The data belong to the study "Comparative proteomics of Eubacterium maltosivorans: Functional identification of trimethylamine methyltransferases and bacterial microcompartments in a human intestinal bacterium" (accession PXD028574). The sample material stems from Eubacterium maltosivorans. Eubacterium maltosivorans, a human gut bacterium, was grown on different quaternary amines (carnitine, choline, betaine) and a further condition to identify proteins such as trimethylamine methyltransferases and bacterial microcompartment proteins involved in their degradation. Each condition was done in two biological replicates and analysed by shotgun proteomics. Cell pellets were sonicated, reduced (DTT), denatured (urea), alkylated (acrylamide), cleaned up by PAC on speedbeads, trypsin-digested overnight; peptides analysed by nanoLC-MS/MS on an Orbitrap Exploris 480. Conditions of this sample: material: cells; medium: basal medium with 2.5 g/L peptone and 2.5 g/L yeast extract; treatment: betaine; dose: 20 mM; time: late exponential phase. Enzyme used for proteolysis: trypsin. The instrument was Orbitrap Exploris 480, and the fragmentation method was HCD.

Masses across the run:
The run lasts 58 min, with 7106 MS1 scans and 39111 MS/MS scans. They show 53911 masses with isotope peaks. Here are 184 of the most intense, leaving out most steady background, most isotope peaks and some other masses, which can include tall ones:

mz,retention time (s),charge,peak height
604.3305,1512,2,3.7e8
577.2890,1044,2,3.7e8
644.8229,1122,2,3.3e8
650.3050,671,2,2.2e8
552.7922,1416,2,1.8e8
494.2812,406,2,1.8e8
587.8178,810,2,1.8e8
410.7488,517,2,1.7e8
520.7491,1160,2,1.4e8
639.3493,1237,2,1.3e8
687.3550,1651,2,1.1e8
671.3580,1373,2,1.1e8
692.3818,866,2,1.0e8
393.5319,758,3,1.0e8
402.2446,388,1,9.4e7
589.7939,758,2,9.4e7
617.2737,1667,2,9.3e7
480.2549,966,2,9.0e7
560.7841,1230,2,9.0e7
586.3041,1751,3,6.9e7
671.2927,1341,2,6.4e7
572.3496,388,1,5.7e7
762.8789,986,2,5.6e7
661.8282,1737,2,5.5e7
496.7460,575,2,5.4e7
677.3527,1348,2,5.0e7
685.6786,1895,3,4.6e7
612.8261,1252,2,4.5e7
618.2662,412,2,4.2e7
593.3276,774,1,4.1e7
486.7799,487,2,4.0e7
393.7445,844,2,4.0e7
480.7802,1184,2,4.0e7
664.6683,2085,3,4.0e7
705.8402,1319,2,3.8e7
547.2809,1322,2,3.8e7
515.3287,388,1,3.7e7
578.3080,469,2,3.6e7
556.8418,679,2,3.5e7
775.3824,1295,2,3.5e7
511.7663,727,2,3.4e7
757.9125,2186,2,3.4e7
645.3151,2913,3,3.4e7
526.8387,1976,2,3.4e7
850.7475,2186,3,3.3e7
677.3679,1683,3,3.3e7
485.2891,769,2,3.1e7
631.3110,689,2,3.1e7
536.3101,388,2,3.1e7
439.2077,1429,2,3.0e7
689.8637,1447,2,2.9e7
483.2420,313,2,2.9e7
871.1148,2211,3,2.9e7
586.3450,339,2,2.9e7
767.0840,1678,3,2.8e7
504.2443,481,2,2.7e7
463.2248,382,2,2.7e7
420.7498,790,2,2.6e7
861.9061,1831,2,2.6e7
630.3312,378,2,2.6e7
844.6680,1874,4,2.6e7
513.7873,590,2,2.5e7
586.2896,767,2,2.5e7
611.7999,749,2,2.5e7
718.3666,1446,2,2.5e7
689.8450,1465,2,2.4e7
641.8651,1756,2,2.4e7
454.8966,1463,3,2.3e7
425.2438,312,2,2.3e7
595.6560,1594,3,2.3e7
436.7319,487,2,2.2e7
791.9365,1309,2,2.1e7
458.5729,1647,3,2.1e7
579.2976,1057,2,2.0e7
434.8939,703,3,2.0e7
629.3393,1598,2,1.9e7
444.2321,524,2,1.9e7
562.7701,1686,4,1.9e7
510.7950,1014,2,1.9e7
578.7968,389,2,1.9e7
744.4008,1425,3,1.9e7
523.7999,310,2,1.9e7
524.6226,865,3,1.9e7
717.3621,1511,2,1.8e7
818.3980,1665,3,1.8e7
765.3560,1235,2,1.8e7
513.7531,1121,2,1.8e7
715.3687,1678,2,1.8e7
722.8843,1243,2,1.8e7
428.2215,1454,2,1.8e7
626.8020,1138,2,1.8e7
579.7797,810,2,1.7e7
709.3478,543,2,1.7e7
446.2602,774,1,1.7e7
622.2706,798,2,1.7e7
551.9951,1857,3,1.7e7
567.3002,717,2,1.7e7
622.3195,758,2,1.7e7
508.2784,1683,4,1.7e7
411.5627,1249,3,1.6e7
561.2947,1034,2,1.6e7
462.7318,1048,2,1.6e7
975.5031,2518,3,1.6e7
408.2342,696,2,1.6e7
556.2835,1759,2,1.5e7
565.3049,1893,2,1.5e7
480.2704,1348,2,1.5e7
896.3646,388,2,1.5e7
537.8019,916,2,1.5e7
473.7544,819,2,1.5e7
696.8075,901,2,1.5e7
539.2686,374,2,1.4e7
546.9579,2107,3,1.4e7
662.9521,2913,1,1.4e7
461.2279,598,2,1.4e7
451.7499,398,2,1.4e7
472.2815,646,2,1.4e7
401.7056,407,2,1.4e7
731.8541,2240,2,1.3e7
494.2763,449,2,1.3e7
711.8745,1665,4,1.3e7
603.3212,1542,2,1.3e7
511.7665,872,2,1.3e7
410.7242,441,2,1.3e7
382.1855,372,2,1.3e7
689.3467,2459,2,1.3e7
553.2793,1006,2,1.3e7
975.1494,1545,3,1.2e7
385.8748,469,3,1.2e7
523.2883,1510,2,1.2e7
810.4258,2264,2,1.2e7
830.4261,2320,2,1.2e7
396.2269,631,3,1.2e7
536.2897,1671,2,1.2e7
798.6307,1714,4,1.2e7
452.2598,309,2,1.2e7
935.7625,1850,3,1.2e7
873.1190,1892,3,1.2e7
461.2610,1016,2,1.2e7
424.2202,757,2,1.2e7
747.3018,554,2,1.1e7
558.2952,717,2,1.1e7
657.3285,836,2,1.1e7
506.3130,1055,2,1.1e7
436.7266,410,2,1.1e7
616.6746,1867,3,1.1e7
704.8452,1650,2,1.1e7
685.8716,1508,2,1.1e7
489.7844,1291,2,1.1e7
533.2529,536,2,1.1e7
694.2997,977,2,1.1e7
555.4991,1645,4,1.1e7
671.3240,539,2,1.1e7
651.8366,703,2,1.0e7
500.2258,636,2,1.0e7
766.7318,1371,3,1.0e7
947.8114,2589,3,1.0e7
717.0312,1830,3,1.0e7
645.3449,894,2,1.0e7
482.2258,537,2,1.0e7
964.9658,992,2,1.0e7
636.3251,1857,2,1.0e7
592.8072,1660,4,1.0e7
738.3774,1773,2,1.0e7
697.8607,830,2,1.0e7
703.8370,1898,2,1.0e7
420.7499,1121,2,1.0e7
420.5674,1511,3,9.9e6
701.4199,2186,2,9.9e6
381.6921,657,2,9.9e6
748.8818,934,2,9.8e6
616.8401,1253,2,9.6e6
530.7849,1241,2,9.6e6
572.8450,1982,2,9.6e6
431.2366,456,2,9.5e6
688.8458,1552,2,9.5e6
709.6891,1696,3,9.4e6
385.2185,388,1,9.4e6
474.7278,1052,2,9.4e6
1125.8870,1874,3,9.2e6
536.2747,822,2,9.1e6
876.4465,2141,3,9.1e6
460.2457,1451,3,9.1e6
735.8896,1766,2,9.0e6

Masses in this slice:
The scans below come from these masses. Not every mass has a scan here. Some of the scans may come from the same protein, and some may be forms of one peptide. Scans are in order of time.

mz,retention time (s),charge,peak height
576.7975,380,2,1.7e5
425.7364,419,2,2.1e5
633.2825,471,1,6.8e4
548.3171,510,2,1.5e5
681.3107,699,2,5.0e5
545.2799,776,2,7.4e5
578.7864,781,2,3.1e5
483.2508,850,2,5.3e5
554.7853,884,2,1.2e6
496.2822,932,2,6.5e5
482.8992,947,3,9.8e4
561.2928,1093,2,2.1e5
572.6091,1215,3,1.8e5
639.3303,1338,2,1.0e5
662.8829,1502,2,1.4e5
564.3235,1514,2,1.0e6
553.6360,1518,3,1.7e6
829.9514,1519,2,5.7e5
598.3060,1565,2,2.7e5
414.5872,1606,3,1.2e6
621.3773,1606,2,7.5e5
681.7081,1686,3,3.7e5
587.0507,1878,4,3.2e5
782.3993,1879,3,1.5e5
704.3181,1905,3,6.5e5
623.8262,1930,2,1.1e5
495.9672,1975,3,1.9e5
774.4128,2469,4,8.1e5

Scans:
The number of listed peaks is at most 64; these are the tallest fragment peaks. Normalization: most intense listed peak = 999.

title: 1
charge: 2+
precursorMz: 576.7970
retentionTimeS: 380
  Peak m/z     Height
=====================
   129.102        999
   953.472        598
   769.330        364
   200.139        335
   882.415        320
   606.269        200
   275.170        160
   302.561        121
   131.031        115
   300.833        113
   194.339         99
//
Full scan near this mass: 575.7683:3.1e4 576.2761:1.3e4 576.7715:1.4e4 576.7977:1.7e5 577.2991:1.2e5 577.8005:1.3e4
Fragment ions: 275.17 = y3, 606.27 = y6, 769.33 = y7, 882.42 = y8, 200.14 = b2, 129.10 = y1-18
Possible sequences:
1. AKALYSEDAGK - 0.99

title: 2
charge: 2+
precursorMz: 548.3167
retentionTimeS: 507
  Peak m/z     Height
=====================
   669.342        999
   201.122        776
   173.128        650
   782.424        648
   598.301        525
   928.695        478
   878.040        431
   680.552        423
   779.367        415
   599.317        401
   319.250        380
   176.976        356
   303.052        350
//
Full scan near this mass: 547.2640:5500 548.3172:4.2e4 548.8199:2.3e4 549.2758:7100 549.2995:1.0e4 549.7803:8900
Fragment ions: 598.30 = y6, 669.34 = y7, 782.42 = y8, 201.12 = b2, 173.13 = a2
Possible sequences:
1. TVILAAGHGTR - 0.90

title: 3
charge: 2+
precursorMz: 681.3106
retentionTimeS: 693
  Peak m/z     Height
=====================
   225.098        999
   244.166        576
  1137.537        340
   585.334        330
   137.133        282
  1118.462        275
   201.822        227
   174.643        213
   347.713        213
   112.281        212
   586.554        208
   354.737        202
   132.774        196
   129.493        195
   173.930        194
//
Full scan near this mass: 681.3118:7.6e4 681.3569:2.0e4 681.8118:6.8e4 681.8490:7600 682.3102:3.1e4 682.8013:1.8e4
Fragment ions: 244.17 = y2, 1137.54 = y10, 225.10 = b2, 1118.46 = b10
Possible sequences:
1. SHYAEMNGIDPK - 0.60

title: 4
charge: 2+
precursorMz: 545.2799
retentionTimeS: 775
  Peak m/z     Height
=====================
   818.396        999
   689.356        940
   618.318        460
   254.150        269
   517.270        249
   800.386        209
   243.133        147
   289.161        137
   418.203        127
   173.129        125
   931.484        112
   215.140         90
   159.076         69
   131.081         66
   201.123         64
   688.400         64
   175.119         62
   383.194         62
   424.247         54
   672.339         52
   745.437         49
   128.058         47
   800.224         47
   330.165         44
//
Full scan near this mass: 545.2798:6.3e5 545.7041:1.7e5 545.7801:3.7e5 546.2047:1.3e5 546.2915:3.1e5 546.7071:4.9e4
Fragment ions: 175.12 = y1, 289.16 = y2, 418.20 = y3, 517.27 = y4, 618.32 = y5, 689.36 = y6, 818.40 = y7, 931.48 = y8, 159.08 = b2, 800.39 = y7-18, 254.15 = b3-18, 383.19 = b4-18, 131.08 = a2, 173.13 = int(SI-28), 201.12 = int(SI), 215.14 = int(IE-28), 243.13 = int(IE), 330.17 = int(SIE)
Possible sequences:
1. ASIEATVENR - 0.99

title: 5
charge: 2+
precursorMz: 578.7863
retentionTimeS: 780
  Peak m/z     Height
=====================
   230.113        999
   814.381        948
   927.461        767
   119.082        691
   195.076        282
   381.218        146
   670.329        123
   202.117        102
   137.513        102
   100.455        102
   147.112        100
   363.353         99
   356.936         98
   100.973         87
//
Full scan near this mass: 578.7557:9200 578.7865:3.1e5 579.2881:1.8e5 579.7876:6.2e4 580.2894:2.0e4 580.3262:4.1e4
Fragment ions: 147.11 = y1, 381.22 = y3, 670.33 = y6, 814.38 = y8, 927.46 = y9, 230.11 = b2, 202.12 = a2
Possible sequences:
1. TQIGSSAMAYK - 0.99

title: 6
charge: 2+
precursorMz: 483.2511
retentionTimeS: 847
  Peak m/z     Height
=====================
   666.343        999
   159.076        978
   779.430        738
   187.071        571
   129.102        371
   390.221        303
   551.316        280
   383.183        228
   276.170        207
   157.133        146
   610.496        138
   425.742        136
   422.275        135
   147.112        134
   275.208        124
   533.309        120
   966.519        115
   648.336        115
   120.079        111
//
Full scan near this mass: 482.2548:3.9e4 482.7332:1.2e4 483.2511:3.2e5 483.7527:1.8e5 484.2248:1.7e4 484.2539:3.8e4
Fragment ions: 147.11 = y1, 275.21 = y2, 422.28 = y3, 551.32 = y4, 666.34 = y5, 779.43 = y6, 390.22 = y6^2, 425.74 = y7^2, 187.07 = b2, 129.10 = y1-18, 533.31 = y4-18, 648.34 = y5-18, 159.08 = a2, 276.17 = int(FK), 120.08 = imm F
Possible sequences:
1. DALDEFKK - 0.99

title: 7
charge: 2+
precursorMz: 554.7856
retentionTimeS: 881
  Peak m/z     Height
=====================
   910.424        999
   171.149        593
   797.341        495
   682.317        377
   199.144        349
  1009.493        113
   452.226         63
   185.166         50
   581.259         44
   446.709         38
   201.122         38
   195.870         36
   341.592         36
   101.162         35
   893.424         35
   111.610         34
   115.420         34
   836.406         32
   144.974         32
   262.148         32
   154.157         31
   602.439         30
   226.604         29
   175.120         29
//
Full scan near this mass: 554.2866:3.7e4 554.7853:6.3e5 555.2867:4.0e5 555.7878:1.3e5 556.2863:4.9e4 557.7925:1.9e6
Fragment ions: 175.12 = y1, 452.23 = y3, 581.26 = y4, 682.32 = y5, 797.34 = y6, 910.42 = y7, 1009.49 = y8, 199.14 = b2, 446.71 = y7-18^2, 171.15 = a2
Possible sequences:
1. VVLDTENYR - 0.99

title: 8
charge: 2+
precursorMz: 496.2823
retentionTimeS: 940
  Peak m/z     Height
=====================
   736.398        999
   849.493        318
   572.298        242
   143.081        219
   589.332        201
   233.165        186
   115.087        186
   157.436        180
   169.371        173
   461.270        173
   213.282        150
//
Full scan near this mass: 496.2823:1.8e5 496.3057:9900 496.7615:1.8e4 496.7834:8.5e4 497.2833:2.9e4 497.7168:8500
Fragment ions: 461.27 = y4, 589.33 = y5, 736.40 = y6, 849.49 = y7, 143.08 = b2, 572.30 = y5-17, 115.09 = a2
Possible sequences:
1. AALFQQSVK - 0.99

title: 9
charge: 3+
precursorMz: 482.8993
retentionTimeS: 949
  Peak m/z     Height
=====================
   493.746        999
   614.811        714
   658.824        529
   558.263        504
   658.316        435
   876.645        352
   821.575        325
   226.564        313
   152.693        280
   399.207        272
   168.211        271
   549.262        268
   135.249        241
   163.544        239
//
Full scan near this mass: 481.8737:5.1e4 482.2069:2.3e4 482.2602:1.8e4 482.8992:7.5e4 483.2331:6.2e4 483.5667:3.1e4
Fragment ions: 493.75 = y8^2, 614.81 = y10^2, 658.32 = y11^2, 558.26 = b5, 549.26 = y9-18^2, 658.82 = y11^2+i
Possible sequences:
1. MSLEPMNPSERR - 0.90

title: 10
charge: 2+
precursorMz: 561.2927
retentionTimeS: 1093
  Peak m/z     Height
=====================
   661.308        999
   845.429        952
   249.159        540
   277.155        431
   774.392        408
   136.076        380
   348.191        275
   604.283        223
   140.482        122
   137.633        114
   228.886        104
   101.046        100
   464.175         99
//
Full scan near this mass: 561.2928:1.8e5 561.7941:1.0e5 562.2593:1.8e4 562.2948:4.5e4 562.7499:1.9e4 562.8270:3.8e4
Fragment ions: 604.28 = y6, 661.31 = y7, 774.39 = y8, 845.43 = y9, 277.16 = b2, 348.19 = b3, 249.16 = a2, 136.08 = imm Y
Possible sequences:
1. IYAIGGPCTAR - 0.90

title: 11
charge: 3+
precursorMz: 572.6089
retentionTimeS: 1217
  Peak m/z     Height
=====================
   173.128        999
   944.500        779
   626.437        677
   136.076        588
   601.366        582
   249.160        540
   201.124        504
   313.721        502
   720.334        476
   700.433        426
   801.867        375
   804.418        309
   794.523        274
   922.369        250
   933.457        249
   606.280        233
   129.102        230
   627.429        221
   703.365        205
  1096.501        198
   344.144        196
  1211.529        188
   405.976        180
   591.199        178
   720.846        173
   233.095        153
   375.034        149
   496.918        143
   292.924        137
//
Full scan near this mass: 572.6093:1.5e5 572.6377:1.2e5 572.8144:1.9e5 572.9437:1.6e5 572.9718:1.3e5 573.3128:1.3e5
Fragment ions: 703.37 = y6, 804.42 = y7, 933.46 = y8, 606.28 = y10^2, 720.33 = y12^2, 801.87 = y13^2, 129.10 = y1-18, 249.16 = a2, 344.14 = int(DID), 136.08 = imm Y
Possible sequences:
1. IYDIDYETAAREEK - 0.99

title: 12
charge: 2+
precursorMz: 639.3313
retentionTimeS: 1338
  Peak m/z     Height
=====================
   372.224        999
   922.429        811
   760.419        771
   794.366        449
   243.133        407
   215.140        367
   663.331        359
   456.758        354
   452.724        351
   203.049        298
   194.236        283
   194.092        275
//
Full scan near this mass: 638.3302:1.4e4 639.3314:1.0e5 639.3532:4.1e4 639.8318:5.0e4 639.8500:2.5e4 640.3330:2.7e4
Fragment ions: 372.22 = y4, 922.43 = y8, 243.13 = b2, 215.14 = a2
Possible sequences:
1. ELIQMYQPGAK - 0.90

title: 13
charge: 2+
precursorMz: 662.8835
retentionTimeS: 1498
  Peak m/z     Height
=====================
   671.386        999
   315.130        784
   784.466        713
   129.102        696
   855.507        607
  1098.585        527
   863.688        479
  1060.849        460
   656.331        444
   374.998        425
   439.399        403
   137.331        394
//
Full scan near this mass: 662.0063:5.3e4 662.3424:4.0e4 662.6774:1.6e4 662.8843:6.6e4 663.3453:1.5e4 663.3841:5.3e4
Fragment ions: 671.39 = y7, 784.47 = y8, 855.51 = y9, 1098.59 = y11, 315.13 = int(NEA)
Possible sequences:
1. LLNEAIVSVGGPR - 0.90

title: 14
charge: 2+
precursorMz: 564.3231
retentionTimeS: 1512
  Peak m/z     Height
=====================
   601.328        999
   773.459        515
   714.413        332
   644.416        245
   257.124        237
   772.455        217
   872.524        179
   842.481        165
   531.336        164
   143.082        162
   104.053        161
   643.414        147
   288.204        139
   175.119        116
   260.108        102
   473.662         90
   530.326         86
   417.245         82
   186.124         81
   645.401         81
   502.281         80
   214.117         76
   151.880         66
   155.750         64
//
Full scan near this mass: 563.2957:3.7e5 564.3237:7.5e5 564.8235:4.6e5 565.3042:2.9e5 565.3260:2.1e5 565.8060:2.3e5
Fragment ions: 175.12 = y1, 288.20 = y2, 417.25 = y3, 530.33 = y4, 643.41 = y5, 772.46 = y6, 143.08 = b2, 257.12 = b3
Possible sequences:
1. AANVELIEIR - 0.99

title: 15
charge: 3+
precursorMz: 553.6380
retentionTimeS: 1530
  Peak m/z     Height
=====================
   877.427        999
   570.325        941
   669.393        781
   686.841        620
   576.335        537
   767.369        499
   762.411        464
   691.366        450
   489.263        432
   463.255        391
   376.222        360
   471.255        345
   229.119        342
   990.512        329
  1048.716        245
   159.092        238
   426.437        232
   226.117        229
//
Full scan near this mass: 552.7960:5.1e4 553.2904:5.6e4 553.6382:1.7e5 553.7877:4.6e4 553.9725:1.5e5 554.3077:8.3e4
Fragment ions: 376.22 = y4, 463.26 = y5, 576.34 = y6, 691.37 = y7, 762.41 = y8, 877.43 = y9, 990.51 = y10, 471.26 = b4, 570.33 = b5, 669.39 = b6, 226.12 = b2-17, 229.12 = int(DI)
Possible sequences:
1. NKDIVVLDADLSGATK - 0.99

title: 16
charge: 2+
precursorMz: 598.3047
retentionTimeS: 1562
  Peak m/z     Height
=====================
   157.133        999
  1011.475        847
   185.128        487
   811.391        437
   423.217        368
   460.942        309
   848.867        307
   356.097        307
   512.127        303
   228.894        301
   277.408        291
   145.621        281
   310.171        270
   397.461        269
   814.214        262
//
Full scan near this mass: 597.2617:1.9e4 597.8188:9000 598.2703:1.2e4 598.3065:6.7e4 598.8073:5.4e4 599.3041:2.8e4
Fragment ions: 423.22 = y3, 811.39 = y7, 1011.48 = y9, 185.13 = b2, 157.13 = a2
Possible sequences:
1. ALAEMTGVFEK - 0.90

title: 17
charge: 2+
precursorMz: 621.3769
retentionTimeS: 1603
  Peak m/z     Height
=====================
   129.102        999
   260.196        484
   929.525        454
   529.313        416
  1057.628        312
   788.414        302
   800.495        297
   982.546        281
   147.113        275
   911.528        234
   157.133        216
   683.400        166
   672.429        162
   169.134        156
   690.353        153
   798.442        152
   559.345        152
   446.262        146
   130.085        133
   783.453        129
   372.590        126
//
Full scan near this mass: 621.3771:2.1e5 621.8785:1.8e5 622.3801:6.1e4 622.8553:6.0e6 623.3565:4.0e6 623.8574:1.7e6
Fragment ions: 147.11 = y1, 260.20 = y2, 446.26 = y4, 559.35 = y5, 672.43 = y6, 800.50 = y7, 929.53 = y8, 1057.63 = y9, 529.31 = y9^2, 683.40 = b6, 982.55 = b9, 129.10 = y1-18, 130.09 = y1-17, 783.45 = y7-17, 911.53 = y8-18, 157.13 = a2
Possible sequences:
1. ALKEQLLADLK - 0.99

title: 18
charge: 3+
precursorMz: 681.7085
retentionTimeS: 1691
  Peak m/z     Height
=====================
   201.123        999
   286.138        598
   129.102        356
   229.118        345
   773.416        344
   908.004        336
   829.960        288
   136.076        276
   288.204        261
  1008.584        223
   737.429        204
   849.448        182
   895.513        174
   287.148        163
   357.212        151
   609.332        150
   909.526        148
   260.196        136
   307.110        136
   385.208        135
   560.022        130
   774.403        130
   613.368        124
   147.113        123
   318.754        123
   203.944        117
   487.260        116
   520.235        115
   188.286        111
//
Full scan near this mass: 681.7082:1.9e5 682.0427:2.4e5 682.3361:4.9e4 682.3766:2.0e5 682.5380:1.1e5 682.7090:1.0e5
Fragment ions: 147.11 = y1, 260.20 = y2, 737.43 = y6, 1008.58 = y9, 773.42 = y14^2, 829.96 = y15^2, 908.00 = y17^2, 229.12 = b2, 286.14 = b3, 385.21 = b4, 129.10 = y1-18, 357.21 = y3-18, 201.12 = a2, 136.08 = imm Y
Possible sequences:
1. DLGVITSYSVIASPHKDIK - 0.99

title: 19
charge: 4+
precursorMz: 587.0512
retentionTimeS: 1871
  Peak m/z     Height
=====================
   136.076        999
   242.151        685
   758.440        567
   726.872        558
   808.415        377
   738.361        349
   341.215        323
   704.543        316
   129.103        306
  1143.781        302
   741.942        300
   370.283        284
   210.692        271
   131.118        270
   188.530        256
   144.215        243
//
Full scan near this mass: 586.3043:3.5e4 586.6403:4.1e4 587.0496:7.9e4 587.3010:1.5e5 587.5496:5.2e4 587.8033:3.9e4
Fragment ions: 758.44 = y7, 726.87 = y12^2, 808.42 = y13^2, 242.15 = b2, 341.22 = b3, 129.10 = y1-18, 370.28 = y3-18, 136.08 = imm Y
Possible sequences:
1. LQVYPEYWEEHLPEGSKLK - 0.90

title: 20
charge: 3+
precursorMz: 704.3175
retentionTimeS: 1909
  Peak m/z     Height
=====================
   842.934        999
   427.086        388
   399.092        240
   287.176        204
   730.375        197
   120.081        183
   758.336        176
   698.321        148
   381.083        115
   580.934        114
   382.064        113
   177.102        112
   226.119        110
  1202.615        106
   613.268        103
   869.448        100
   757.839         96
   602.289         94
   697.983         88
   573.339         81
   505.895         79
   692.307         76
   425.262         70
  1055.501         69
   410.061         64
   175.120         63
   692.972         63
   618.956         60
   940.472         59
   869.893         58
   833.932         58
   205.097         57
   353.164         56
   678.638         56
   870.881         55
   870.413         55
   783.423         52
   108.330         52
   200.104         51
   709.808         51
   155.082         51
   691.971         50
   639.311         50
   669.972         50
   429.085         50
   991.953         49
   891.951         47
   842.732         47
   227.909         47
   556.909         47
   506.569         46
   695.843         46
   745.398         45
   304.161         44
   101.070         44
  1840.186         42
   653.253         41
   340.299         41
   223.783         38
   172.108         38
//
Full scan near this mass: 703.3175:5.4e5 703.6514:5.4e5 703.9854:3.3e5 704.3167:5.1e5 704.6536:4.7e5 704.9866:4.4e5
Fragment ions: none made
Possible sequences: none found

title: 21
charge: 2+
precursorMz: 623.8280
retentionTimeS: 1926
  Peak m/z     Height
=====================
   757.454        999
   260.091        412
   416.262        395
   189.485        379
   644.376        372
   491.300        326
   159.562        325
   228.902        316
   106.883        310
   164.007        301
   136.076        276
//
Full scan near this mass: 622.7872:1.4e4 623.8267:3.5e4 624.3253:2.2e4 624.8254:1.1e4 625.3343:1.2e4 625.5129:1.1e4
Fragment ions: 416.26 = y4, 644.38 = y6, 757.45 = y7, 260.09 = b3
Possible sequences:
1. GSDMVLLDLGAR - 0.90

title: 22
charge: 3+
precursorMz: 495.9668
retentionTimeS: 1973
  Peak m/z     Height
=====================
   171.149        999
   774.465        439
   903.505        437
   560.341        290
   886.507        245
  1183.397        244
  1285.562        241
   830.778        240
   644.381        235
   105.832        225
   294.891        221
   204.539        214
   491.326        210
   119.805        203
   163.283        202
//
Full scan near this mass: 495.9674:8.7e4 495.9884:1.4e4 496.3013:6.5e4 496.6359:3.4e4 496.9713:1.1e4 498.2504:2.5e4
Fragment ions: 560.34 = y5, 774.47 = y7, 903.51 = y8, 644.38 = y12^2, 171.15 = a2
Possible sequences:
1. VVLGTLETIADKVK - 0.90

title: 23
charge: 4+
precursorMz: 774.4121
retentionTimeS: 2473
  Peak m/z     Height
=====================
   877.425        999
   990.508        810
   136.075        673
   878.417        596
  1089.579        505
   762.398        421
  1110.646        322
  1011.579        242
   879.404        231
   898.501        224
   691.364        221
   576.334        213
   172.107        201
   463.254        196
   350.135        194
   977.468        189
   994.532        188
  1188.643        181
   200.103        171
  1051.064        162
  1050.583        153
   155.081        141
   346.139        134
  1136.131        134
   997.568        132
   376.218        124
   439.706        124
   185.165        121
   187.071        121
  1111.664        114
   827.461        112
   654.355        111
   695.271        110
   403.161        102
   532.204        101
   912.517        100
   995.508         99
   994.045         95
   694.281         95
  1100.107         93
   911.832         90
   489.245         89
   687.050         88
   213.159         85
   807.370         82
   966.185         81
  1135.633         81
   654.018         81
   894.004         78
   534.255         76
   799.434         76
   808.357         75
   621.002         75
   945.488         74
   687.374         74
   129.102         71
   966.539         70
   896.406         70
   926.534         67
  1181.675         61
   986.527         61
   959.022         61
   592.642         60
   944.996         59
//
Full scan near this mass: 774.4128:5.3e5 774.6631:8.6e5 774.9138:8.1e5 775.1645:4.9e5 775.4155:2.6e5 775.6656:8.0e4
Compared with scan 15, this peptide measures about 1435.73 Da heavier. The peaks in common include that scan's y4, y5, y6, y7, y8, y9 and y10.
Fragment ions: 376.22 = y4, 463.25 = y5, 576.33 = y6, 691.36 = y7, 762.40 = y8, 877.43 = y9, 990.51 = y10, 1089.58 = y11, 1188.64 = y12, 894.00 = y17^2, 994.05 = y19^2, 1050.58 = y20^2, 1100.11 = y21^2, 1135.63 = y22^2, 200.10 = b2, 896.41 = b8, 129.10 = y1-18, 346.14 = b3-17, 403.16 = b4-17, 532.20 = b5-17, 694.28 = b6-18, 695.27 = b6-17, 807.37 = b7-18, 808.36 = b7-17, 977.47 = b9-18, 945.00 = b17-18^2, 945.49 = b17-17^2, 994.53 = b18-18^2, 172.11 = a2, 185.17 = int(VL-28), 187.07 = int(GE), 213.16 = int(VL), 350.14 = int(YGE), 136.08 = imm Y, 1136.13 = y22^2+i
Possible sequences:
1. QAYGEYLAVLAEKNKDIVVLDADLSGATK - 0.99

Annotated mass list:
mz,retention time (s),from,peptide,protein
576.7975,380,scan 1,AKALYSEDAGK,Ferredoxin (A0A4V1GME3)
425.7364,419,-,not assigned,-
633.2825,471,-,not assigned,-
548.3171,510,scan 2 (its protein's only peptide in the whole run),TVILAAGHGTR,glmU (rests on one peptide)
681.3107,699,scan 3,SHYAEMNGIDPK (uncertain),"Ferredoxin (A0A4V1GME3), if the peptide is right"
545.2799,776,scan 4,ASIEATVENR,nusG
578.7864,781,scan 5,TQIGSSAMAYK,Adenylosuccinate lyase (A0A4P9C7A2)
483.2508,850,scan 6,DALDEFKK,GatB/YqeY domain-containing protein (A0A4P9CDS7)
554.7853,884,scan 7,VVLDTENYR,khpB
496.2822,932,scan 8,AALFQQSVK,Glycerol-3-phosphate dehydrogenase (A0A4P9C951)
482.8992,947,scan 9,MSLEPMNPSERR,khpB
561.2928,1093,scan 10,IYAIGGPCTAR,Glycerol-3-phosphate dehydrogenase (A0A4P9C951)
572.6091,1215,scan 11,IYDIDYETAAREEK,Adenylosuccinate lyase (A0A4P9C7A2)
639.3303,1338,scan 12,ELIQMYQPGAK,Xaa-Pro aminopeptidase (A0A4P9C997)
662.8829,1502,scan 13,LLNEAIVSVGGPR,Aldehyde dehydrogenase EutE (A0A4P9CFU1)
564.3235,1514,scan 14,AANVELIEIR,Propanediol utilization protein (A0A4P9CF95)
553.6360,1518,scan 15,NKDIVVLDADLSGATK,Transketolase (A0A4P9CAR2)
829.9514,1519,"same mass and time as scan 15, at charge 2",NKDIVVLDADLSGATK,Transketolase (A0A4P9CAR2)
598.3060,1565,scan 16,ALAEMTGVFEK,Flavodoxin family protein (A0A4P9C6P8)
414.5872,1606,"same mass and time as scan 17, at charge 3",ALKEQLLADLK,GatB/YqeY domain-containing protein (A0A4P9CDS7)
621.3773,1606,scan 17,ALKEQLLADLK,GatB/YqeY domain-containing protein (A0A4P9CDS7)
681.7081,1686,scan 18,DLGVITSYSVIASPHKDIK,Propanediol utilization protein (A0A4P9CF95)
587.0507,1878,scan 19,LQVYPEYWEEHLPEGSKLK,Glycerol-3-phosphate dehydrogenase (A0A4P9C951)
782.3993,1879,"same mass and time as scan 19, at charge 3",LQVYPEYWEEHLPEGSKLK,Glycerol-3-phosphate dehydrogenase (A0A4P9C951)
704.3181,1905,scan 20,not assigned,-
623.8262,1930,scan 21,GSDMVLLDLGAR,Xaa-Pro aminopeptidase (A0A4P9C997)
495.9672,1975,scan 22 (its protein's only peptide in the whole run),VVLGTLETIADKVK,cobM (rests on one peptide)
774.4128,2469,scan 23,QAYGEYLAVLAEKNKDIVVLDADLSGATK,Transketolase (A0A4P9CAR2)

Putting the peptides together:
- Scans 5 and 11: 2 peptides of Adenylosuccinate lyase (CPZ25_008165, A0A4P9C7A2). These scans cover residues 61-74 and 277-287 of its 477 residues.
- Scans 6 and 17: 2 peptides of GatB/YqeY domain-containing protein (CPZ25_017450, A0A4P9CDS7). These scans cover residues 2-12 and 62-69 of its 147 residues.
- Scans 7 and 9: 2 peptides of RNA-binding protein KhpB (khpB, A0A4P9C9I8). These scans cover residues 132-140 and 165-176 of its 208 residues.
- Scans 8, 10 and 19: 3 peptides of Glycerol-3-phosphate dehydrogenase (CPZ25_007525, A0A4P9C951). These scans cover residues 118-147 and 226-234 of its 346 residues.
- Scans 12 and 21: 2 peptides of Xaa-Pro aminopeptidase (CPZ25_007740, A0A4P9C997). These scans cover residues 245-256 and 291-301 of its 410 residues.
- Scans 14 and 18: 2 peptides of Propanediol utilization protein (CPZ25_010650, A0A4P9CF95). These scans cover residues 111-120 and 153-171 of its 175 residues.
- Scans 15 and 23: 2 peptides of Transketolase (CPZ25_010840, A0A4P9CAR2). These scans cover residues 8-36 of its 313 residues.